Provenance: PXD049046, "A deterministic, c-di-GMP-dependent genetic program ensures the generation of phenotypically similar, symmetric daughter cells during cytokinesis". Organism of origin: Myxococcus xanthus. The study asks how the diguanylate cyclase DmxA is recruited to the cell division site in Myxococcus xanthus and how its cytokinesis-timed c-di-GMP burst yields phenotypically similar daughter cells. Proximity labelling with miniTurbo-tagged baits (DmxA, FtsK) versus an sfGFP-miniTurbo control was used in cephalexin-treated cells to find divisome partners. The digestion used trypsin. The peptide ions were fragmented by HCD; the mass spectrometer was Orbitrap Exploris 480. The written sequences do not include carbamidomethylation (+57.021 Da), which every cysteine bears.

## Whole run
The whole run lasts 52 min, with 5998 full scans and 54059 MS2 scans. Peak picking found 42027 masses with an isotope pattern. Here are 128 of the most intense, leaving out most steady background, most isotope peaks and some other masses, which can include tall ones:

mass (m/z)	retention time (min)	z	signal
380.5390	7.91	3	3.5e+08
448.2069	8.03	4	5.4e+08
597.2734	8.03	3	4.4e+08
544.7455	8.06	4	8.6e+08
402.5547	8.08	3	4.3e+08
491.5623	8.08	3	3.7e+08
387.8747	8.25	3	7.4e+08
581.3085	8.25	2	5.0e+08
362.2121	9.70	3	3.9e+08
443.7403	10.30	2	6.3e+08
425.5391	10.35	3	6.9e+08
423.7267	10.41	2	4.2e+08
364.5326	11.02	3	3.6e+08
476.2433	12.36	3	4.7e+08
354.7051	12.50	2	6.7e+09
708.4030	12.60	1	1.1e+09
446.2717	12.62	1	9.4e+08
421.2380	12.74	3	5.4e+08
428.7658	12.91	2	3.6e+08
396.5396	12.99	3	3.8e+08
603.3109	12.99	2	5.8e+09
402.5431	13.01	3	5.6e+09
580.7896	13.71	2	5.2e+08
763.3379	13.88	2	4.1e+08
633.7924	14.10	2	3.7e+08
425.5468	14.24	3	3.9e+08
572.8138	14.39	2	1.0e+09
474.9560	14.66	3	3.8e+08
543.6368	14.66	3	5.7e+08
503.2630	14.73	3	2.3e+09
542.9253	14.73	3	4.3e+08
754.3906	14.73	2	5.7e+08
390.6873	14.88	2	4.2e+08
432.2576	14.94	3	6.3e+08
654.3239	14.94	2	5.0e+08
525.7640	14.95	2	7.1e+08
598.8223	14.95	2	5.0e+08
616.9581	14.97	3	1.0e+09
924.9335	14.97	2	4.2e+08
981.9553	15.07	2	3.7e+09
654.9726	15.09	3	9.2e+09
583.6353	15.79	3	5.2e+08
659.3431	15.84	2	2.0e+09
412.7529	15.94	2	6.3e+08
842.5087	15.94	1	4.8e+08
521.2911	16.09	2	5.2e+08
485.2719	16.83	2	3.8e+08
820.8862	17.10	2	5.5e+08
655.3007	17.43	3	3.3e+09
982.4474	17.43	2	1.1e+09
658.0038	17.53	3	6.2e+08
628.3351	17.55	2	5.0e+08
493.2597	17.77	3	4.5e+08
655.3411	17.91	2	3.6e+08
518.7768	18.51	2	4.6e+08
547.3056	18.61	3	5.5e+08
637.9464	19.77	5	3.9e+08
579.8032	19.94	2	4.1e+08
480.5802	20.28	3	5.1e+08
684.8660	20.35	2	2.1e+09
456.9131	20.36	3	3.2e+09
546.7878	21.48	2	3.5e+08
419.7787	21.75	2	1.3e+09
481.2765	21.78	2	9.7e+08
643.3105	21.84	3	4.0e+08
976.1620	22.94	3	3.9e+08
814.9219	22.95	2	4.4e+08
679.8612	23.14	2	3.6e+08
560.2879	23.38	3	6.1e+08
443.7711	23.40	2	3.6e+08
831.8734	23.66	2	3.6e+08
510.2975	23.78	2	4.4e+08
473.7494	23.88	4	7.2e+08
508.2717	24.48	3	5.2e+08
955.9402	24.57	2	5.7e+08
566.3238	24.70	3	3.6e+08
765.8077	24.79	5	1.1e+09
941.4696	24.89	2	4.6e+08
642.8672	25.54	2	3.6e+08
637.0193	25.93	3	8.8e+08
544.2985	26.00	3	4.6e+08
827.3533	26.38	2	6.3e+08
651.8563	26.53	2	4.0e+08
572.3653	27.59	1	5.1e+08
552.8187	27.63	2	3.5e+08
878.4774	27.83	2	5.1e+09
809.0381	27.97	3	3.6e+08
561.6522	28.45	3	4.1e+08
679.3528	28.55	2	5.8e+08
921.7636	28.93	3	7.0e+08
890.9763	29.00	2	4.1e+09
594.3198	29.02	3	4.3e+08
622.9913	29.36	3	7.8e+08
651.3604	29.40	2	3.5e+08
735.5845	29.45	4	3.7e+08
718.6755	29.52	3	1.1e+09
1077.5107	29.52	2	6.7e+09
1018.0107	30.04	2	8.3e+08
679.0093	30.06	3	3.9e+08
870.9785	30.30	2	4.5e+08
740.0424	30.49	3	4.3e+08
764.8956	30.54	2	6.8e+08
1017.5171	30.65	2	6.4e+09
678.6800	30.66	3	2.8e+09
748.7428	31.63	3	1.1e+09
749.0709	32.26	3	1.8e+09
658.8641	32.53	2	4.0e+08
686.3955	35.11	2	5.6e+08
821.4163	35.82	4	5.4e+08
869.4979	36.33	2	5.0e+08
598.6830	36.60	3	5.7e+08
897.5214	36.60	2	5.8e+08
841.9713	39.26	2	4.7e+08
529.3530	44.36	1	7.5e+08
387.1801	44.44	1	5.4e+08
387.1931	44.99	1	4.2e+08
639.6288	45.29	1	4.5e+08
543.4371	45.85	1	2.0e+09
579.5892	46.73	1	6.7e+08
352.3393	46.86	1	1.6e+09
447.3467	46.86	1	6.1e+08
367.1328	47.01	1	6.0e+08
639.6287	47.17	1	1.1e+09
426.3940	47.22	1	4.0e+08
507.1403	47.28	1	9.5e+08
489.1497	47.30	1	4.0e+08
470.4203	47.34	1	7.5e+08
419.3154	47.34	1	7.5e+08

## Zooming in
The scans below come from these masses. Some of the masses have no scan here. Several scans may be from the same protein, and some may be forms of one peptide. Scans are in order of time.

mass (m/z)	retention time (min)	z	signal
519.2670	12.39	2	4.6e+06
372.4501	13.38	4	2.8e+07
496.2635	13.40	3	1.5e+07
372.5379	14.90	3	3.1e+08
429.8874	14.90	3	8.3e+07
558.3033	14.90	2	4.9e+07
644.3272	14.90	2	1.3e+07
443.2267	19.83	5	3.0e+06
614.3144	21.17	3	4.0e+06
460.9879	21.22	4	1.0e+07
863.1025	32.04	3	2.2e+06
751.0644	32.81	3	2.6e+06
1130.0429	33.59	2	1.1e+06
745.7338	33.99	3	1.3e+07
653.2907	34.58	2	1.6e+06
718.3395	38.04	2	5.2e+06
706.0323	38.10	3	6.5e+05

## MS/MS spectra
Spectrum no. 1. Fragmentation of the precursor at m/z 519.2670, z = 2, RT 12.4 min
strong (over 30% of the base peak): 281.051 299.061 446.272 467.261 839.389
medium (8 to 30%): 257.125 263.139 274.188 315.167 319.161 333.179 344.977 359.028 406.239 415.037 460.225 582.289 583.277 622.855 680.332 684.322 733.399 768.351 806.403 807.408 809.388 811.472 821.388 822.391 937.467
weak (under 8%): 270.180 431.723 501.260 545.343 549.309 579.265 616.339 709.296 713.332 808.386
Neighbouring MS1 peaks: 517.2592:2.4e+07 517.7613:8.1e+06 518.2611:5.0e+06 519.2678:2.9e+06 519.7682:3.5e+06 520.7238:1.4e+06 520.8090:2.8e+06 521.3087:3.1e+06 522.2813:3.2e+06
Labelled peaks: 257.125 = y2, 270.180 = b3, 467.261 = y4, 582.289 = y5, 768.351 = y7, 839.389 = y8
Match: VVAGEDPITH
P(correct): 0.99

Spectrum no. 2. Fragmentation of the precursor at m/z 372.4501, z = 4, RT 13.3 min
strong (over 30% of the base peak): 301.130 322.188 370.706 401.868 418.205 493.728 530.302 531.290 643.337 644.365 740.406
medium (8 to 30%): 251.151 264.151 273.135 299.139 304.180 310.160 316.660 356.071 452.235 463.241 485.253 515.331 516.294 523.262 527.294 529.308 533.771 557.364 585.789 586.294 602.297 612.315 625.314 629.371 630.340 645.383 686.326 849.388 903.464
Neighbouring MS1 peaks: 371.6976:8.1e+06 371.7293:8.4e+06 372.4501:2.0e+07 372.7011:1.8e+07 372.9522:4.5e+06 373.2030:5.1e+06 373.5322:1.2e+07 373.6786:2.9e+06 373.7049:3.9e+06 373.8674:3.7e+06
Labelled peaks: 322.188 = internal-AIH, 370.706 = y7 2+, 401.868 = y10 3+, 452.235 = y8 2+, 463.241 = y12 3+, 485.253 = internal-AIHY, 523.262 = internal-PPRGD, 533.771 = y9 2+, 602.297 = y10 2+, 740.406 = y7, 903.464 = y8
Match: VAIHYYPPRGDAK
P(correct): 0.90

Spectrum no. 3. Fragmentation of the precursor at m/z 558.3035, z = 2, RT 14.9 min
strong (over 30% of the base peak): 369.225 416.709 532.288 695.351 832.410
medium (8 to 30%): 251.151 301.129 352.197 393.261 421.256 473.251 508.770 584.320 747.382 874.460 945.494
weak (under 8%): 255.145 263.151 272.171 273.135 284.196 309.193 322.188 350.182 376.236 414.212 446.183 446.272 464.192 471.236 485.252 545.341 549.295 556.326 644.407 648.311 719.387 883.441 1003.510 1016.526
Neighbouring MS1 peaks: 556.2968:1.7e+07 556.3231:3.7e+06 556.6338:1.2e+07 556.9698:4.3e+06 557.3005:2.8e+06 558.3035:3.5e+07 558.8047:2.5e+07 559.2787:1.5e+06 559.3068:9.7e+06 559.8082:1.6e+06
Compared with scan 2, the neutral mass is about 371.18 Da lighter. Shifted by that mass, divided by the ion's charge: scan 2's y7 to 369.225 (y3 here), y8 to 532.288 (y4 here), y10 2+ to 416.709 (y6 2+ here).
Labelled peaks: 251.151 = internal-IH, 255.145 = y2-NH3, 272.171 = y2, 273.135 = internal-HY-CO, 284.196 = b3, 301.129 = internal-HY, 322.188 = internal-AIH, 352.197 = y3-NH3, 369.225 = y3, 393.261 = a4, 414.212 = internal-IHY, 416.709 = y6 2+, 421.256 = b4, 464.192 = internal-HYY, 473.251 = y7 2+, 485.252 = internal-AIHY, 508.770 = y8 2+, 532.288 = y4, 549.295 = parent-H2O 2+, 556.326 = a5, 584.320 = b5, 695.351 = y5, 719.387 = a6, 747.382 = b6, 832.410 = y6, 945.494 = y7, 1016.526 = y8
Match: VAIHYYPPR
P(correct): 0.99
Likely interfering peptide: IEDDVVVTAR [z=2] - 446.272 = y4, 545.341 = y5, 644.407 = y6, 874.460 = y8, 1003.510 = y9

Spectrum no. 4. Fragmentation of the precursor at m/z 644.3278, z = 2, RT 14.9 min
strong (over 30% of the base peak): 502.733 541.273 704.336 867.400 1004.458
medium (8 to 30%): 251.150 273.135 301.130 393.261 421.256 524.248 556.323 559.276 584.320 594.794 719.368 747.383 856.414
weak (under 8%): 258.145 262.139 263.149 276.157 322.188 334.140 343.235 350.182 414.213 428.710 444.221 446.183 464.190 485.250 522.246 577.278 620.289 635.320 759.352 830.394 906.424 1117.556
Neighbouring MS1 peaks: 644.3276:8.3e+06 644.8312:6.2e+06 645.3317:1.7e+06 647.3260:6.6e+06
Compared with scan 3, this peptide measures about 172.05 Da heavier. The peaks in common include scan 3's b4, b5 and b6. Shifted by that mass: scan 3's y2 to 444.221 (y4 here), y3 to 541.273 (y5 here), y4 to 704.336 (y6 here), y5 to 867.400 (y7 here), y6 to 1004.458 (y8 here).
Labelled peaks: 251.150 = internal-IH, 273.135 = internal-HY-CO, 301.130 = internal-HY, 322.188 = internal-AIH, 393.261 = a4, 414.213 = internal-IHY, 421.256 = b4, 444.221 = y4, 464.190 = internal-HYY, 485.250 = internal-AIHY, 502.733 = y8 2+, 524.248 = y5-NH3, 541.273 = y5, 556.323 = a5, 559.276 = y9 2+, 577.278 = internal-IHYY, 584.320 = b5, 594.794 = y10 2+, 635.320 = parent-H2O 2+, 704.336 = y6, 747.383 = b6, 867.400 = y7, 1004.458 = y8
Match: VAIHYYPPRGD
P(correct): 0.99

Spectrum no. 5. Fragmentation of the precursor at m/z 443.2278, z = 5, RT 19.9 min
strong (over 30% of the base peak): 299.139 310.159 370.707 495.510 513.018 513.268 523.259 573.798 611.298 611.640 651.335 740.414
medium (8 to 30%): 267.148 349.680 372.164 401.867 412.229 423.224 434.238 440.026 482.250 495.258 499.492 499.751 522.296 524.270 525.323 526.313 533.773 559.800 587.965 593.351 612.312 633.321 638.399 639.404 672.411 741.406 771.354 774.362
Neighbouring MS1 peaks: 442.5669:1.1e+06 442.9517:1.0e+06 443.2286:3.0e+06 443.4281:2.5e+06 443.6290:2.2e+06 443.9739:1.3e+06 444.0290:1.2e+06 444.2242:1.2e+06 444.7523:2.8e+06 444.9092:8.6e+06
Labelled peaks: 370.707 = y7 2+, 372.164 = b3, 401.867 = y10 3+, 533.773 = y9 2+, 573.798 = b8 2+, 740.414 = y7
Match: YAHK(bio)VAIHYYPPRGDAK
P(correct): 0.35
Other candidates: another sequence or form, 0.65

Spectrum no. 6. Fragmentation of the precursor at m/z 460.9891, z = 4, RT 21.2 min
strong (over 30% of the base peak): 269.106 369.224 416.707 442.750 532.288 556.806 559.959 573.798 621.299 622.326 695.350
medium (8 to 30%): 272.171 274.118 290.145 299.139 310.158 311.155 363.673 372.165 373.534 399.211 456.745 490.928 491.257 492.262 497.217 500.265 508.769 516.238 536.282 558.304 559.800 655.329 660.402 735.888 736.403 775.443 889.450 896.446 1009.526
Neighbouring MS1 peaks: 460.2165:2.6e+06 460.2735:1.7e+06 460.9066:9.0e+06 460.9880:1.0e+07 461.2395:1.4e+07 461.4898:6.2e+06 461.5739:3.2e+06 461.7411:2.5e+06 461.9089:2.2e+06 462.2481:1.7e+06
Relative to scan 3, this peptide measures about 725.33 Da heavier. Recurring here: scan 3's y2, y3, y4, y5, y6 2+ and y8 2+. Shifted by that mass: scan 3's b3 to 1009.526 (b7 here).
Labelled peaks: 272.171 = y2, 363.673 = b4 2+, 369.224 = y3, 372.165 = b3, 416.707 = y6 2+, 508.769 = y8 2+, 532.288 = y4, 536.282 = y11 3+, 558.304 = y9 2+, 559.959 = y12 3+, 573.798 = b8 2+, 655.329 = b9 2+, 695.350 = y5, 896.446 = b6, 1009.526 = b7
Match: YAHK(bio)VAIHYYPPR
P(correct): 0.90

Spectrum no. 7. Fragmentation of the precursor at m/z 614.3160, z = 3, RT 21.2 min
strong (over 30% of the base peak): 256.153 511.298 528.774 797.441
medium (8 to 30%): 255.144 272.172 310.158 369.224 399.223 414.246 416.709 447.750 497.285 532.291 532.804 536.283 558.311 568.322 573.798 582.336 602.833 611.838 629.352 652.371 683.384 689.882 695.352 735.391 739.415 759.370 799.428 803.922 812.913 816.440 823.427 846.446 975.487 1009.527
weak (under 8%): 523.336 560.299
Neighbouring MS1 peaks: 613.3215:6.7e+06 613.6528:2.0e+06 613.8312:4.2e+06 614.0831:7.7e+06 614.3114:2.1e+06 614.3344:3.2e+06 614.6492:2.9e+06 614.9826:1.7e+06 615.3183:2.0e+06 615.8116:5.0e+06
Same neutral mass as scan 6, at another charge and at about the same time. Recurring here: that scan's b8 2+, y2, y3, y4, y5, y6 2+, y9 2+ and y11 3+.
Labelled peaks: 255.144 = y2-NH3, 272.172 = y2, 369.224 = y3, 416.709 = y6 2+, 532.291 = y4, 536.283 = y11 3+, 558.311 = y9 2+, 573.798 = b8 2+, 695.352 = y5, 735.391 = y10 2+, 803.922 = y11 2+, 1009.527 = b7
Match: YAHK(bio)VAIHYYPPR
P(correct): 0.85
Other candidates: another sequence or form, 0.15

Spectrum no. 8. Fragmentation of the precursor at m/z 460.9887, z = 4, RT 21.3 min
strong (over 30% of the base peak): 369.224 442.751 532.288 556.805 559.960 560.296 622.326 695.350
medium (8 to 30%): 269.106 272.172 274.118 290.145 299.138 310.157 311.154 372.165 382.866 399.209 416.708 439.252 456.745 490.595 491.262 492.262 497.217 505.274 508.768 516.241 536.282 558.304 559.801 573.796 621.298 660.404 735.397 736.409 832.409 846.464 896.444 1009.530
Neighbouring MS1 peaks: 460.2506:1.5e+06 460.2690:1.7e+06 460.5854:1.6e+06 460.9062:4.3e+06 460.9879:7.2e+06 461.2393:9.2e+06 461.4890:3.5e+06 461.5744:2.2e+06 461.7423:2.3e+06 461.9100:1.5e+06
The same neutral mass as scan 7, at another charge and at about the same time. The peaks in common include that scan's y2, y3, y4, y5, y6 2+, y9 2+, y10 2+ and y11 3+.
Labelled peaks: 272.172 = y2, 369.224 = y3, 372.165 = b3, 382.866 = b8 3+, 416.708 = y6 2+, 490.595 = y10 3+, 508.768 = y8 2+, 532.288 = y4, 536.282 = y11 3+, 558.304 = y9 2+, 559.960 = y12 3+, 560.296 = y12 3+ M+1, 573.796 = b8 2+, 695.350 = y5, 735.397 = y10 2+, 832.409 = y6, 896.444 = b6, 1009.530 = b7
Match: YAHK(bio)VAIHYYPPR
P(correct): 0.90

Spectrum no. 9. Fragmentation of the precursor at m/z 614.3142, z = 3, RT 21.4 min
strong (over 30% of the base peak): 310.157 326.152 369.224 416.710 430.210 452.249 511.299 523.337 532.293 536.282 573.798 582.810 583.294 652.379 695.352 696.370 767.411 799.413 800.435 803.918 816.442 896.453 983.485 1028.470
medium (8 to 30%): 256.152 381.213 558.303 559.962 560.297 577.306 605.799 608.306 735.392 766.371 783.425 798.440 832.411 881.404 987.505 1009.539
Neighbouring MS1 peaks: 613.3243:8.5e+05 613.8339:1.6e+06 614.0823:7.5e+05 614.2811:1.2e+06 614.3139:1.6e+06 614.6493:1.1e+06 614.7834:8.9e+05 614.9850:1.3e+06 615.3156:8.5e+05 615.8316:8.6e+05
The same neutral mass as scan 8, at another charge and at about the same time. The peaks in common include scan 8's y4, y5, y6, y6 2+, y9 2+, y10 2+, y11 3+ and y12 3+.
Labelled peaks: 369.224 = y3, 416.710 = y6 2+, 532.293 = y4, 536.282 = y11 3+, 558.303 = y9 2+, 559.962 = y12 3+, 560.297 = y12 3+ M+1, 573.798 = b8 2+, 608.306 = parent-H2O 3+, 695.352 = y5, 735.392 = y10 2+, 803.918 = y11 2+, 832.411 = y6, 896.453 = b6, 1009.539 = b7
Match: YAHK(bio)VAIHYYPPR
P(correct): 0.90

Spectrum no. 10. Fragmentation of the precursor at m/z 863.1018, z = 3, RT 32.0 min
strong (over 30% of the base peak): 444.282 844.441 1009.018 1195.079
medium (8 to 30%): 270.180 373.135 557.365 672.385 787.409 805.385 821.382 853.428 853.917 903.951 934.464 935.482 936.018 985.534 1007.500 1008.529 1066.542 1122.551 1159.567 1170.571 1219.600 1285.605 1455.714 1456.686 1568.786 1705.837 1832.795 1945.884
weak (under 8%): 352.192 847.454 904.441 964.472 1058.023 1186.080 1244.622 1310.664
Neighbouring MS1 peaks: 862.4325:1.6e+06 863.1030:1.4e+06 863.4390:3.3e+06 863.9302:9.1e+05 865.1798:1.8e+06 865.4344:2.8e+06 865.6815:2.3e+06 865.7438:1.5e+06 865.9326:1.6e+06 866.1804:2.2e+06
Labelled peaks: 270.180 = b3, 373.135 = internal-AGED, 444.282 = y4, 557.365 = y5, 672.385 = y6, 787.409 = y7, 844.441 = y8, 853.428 = y15 2+, 903.951 = y16 2+, 1007.500 = y9, 1009.018 = y18 2+, 1058.023 = y19-NH3 2+, 1066.542 = y19 2+, 1122.551 = y20-NH3 2+, 1159.567 = y21 2+, 1170.571 = y10, 1186.080 = y22-H2O 2+, 1195.079 = y22 2+, 1244.622 = y23 2+, 1285.605 = y11, 1455.714 = y13, 1568.786 = y14, 1705.837 = y15
Match: VVAGEDPITHLGLDYYGDDLPLSK
P(correct): 0.99

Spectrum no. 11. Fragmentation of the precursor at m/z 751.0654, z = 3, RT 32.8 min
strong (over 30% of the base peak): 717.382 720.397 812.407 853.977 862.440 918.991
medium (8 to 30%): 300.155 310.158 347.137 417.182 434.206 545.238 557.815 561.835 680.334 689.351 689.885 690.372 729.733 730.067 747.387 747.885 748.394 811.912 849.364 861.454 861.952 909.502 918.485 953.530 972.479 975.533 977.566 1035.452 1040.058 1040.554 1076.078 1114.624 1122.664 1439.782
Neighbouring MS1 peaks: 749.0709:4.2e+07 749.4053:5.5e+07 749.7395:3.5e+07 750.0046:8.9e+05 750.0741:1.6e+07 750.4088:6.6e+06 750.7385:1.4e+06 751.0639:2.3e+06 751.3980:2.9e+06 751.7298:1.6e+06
Labelled peaks: 347.137 = internal-M(ox)AQ, 417.182 = b4, 545.238 = b5, 557.815 = y9 2+, 717.382 = y19 3+, 720.397 = y12 2+, 729.733 = parent-CH4SO 3+, 730.067 = parent-CH4SO 3+ M+1, 748.394 = b8-CH4SO, 853.977 = y15 2+, 953.530 = y17 2+, 977.566 = y8, 1114.624 = y9, 1439.782 = y12
Match: TPM(ox)AQPGLPVEHDLFIQLTK
P(correct): 0.90

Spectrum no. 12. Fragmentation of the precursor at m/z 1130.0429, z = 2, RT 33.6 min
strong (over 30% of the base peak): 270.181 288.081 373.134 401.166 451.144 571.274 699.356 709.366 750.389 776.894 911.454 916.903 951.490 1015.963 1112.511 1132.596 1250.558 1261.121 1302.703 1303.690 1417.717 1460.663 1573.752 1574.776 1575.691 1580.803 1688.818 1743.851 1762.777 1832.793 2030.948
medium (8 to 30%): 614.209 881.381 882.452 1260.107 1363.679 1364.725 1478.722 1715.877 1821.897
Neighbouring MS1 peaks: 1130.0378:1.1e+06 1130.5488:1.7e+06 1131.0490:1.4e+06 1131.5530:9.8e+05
Labelled peaks: 270.181 = b3, 288.081 = internal-GDD, 373.134 = internal-AGED, 401.166 = internal-GDDL, 451.144 = internal-YGDD, 571.274 = b6, 709.366 = b14 2+, 882.452 = b9, 1015.963 = b19 2+, 1132.596 = b11, 1302.703 = b13, 1417.717 = b14, 1460.663 = y13-H2O, 1573.752 = y14-H2O, 1580.803 = b15, 1688.818 = y15, 1743.851 = b16, 2030.948 = b19
Match: VVAGEDPITHLGLDYYGDDLP
P(correct): 0.90

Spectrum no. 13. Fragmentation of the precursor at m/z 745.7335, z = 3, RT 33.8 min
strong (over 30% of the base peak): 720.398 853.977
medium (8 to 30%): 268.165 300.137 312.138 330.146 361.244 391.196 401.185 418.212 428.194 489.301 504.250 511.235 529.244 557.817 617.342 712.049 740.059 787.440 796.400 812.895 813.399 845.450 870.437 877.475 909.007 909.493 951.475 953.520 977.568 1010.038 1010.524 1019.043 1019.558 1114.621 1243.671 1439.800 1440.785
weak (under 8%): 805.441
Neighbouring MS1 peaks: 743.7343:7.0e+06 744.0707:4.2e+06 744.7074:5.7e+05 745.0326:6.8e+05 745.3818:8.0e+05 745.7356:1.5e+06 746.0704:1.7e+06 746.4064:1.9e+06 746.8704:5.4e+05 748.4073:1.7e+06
Against scan 11, this peptide measures about 16.00 Da lighter. Shared peaks include that scan's y8, y9, y9 2+, y12, y12 2+, y15 2+ and y17 2+. Shifted by that mass, divided by the ion's charge: scan 11's b4 to 401.185, b5 to 529.244, y19 3+ to 712.049.
Labelled peaks: 268.165 = internal-PGL, 300.137 = internal-PMA, 312.138 = b3-H2O, 330.146 = b3, 361.244 = y3, 401.185 = b4, 428.194 = internal-PMAQ, 489.301 = y4, 511.235 = b5-H2O, 529.244 = b5, 557.817 = y9 2+, 712.049 = y19 3+, 720.398 = y12 2+, 740.059 = parent-NH3 3+, 796.400 = b8, 805.441 = y14 2+, 845.450 = y15-NH3 2+, 853.977 = y15 2+, 909.007 = y16-H2O 2+, 909.493 = y16-NH3 2+, 953.520 = y17 2+, 977.568 = y8, 1010.038 = y18-H2O 2+, 1010.524 = y18-NH3 2+, 1019.043 = y18 2+, 1114.621 = y9, 1243.671 = y10, 1439.800 = y12
Match: TPMAQPGLPVEHDLFIQLTK
P(correct): 0.99

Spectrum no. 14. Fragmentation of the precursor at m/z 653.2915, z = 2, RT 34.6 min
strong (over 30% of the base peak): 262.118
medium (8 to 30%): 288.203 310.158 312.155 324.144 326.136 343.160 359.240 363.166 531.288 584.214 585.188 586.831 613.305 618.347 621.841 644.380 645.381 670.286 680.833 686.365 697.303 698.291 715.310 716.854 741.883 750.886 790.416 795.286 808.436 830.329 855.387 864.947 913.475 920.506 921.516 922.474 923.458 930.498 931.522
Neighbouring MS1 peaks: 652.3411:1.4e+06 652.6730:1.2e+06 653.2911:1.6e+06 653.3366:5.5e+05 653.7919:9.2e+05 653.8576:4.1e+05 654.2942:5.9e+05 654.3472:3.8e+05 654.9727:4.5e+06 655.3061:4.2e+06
Labelled peaks: 262.118 = y2, 343.160 = internal-DNI, 363.166 = y3, 584.214 = b5-H2O, 585.188 = b5-NH3, 697.303 = b6-H2O, 698.291 = b6-NH3, 715.310 = b6, 830.329 = b7
Match: EGWDNIDITGW
P(correct): 0.80
Other candidates: another sequence or form, 0.20

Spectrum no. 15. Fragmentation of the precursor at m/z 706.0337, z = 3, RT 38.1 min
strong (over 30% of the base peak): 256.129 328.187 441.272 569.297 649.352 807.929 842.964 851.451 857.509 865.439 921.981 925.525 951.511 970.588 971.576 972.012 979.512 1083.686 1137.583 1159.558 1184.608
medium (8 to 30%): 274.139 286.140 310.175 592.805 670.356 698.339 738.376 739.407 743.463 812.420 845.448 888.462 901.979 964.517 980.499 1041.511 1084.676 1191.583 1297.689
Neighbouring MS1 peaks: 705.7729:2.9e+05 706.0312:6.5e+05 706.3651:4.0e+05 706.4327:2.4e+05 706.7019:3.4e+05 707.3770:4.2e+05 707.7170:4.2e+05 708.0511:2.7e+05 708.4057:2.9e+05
Labelled peaks: 256.129 = b3-H2O, 274.139 = b3, 310.175 = y2, 569.297 = y9 2+, 649.352 = y5, 738.376 = b7, 812.420 = y6, 851.451 = b8, 865.439 = y14 2+, 921.981 = y15 2+, 951.511 = a9, 979.512 = b9, 1137.583 = y9, 1191.583 = b11
Match: SSVLDTILQPDLYPELYK with a sodium ion in place of a proton (+21.982 Da); the site is not settled
P(correct): 0.90

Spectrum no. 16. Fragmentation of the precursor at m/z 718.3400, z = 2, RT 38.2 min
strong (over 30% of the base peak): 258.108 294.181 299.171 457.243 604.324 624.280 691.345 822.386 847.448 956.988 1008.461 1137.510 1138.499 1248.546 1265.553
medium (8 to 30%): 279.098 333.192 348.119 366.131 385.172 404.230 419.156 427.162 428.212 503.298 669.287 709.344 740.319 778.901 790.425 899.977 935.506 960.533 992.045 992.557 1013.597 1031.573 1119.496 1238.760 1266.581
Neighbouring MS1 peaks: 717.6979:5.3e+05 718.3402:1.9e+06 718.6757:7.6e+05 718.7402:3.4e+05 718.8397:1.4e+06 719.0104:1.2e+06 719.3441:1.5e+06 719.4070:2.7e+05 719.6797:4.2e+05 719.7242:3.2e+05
Labelled peaks: 258.108 = internal-QE, 294.181 = y2, 299.171 = b3, 428.212 = b4, 457.243 = y3, 604.324 = y4, 624.280 = y9-H2O 2+, 691.345 = y5, 709.344 = parent-H2O 2+, 822.386 = y6, 1008.461 = y7, 1119.496 = y8-H2O, 1137.510 = y8, 1248.546 = y9-NH3, 1265.553 = y9
Match: GIQEWMSFYFK
P(correct): 0.99
Likely interfering peptide: YDSAPATDGSGTALGWTVAWK [z=3] - 279.098 = b2, 333.192 = y2, 366.131 = b3, 404.230 = y3, 503.298 = y4, 790.425 = y6, 847.448 = y7, 960.533 = y8, 1031.573 = y9

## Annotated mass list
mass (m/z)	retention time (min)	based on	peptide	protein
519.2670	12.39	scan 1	VVAGEDPITH	Myo-inositol-1-phosphate synthase (Q1DF51)
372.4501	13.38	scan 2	VAIHYYPPRGDAK	Myo-inositol-1-phosphate synthase (Q1DF51)
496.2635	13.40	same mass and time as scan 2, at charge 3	VAIHYYPPRGDAK	Myo-inositol-1-phosphate synthase (Q1DF51)
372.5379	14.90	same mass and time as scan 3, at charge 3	VAIHYYPPR	Myo-inositol-1-phosphate synthase (Q1DF51)
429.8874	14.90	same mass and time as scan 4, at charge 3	VAIHYYPPRGD	Myo-inositol-1-phosphate synthase (Q1DF51)
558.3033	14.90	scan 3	VAIHYYPPR	Myo-inositol-1-phosphate synthase (Q1DF51)
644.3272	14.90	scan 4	VAIHYYPPRGD	Myo-inositol-1-phosphate synthase (Q1DF51)
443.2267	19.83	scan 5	YAHK(bio)VAIHYYPPRGDAK (only a guess)	Myo-inositol-1-phosphate synthase (Q1DF51), if the peptide is right
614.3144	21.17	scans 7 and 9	YAHK(bio)VAIHYYPPR	Myo-inositol-1-phosphate synthase (Q1DF51)
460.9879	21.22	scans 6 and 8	YAHK(bio)VAIHYYPPR	Myo-inositol-1-phosphate synthase (Q1DF51)
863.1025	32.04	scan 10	VVAGEDPITHLGLDYYGDDLPLSK	Myo-inositol-1-phosphate synthase (Q1DF51)
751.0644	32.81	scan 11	TPM(ox)AQPGLPVEHDLFIQLTK	Myo-inositol-1-phosphate synthase (Q1DF51)
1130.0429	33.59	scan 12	VVAGEDPITHLGLDYYGDDLP	Myo-inositol-1-phosphate synthase (Q1DF51)
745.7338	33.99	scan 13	TPMAQPGLPVEHDLFIQLTK	Myo-inositol-1-phosphate synthase (Q1DF51)
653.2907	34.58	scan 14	EGWDNIDITGW (uncertain)	Myo-inositol-1-phosphate synthase (Q1DF51), if the peptide is right
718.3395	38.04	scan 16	GIQEWMSFYFK	Myo-inositol-1-phosphate synthase (Q1DF51)
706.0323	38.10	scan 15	SSVLDTILQPDLYPELYK + a sodium ion in place of a proton (+21.982 Da) (site open)	Myo-inositol-1-phosphate synthase (Q1DF51)

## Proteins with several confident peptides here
- Scans 1, 2, 3, 4, 6, 7, 8, 9, 10, 11, 12, 13, 15 and 16: 10 peptides of Myo-inositol-1-phosphate synthase (MXAN_0452, Q1DF51). These scans cover residues 298-315, 317-333, 384-414 and 421-444 of its 444 residues. Scans 5 and 14 may belong here too.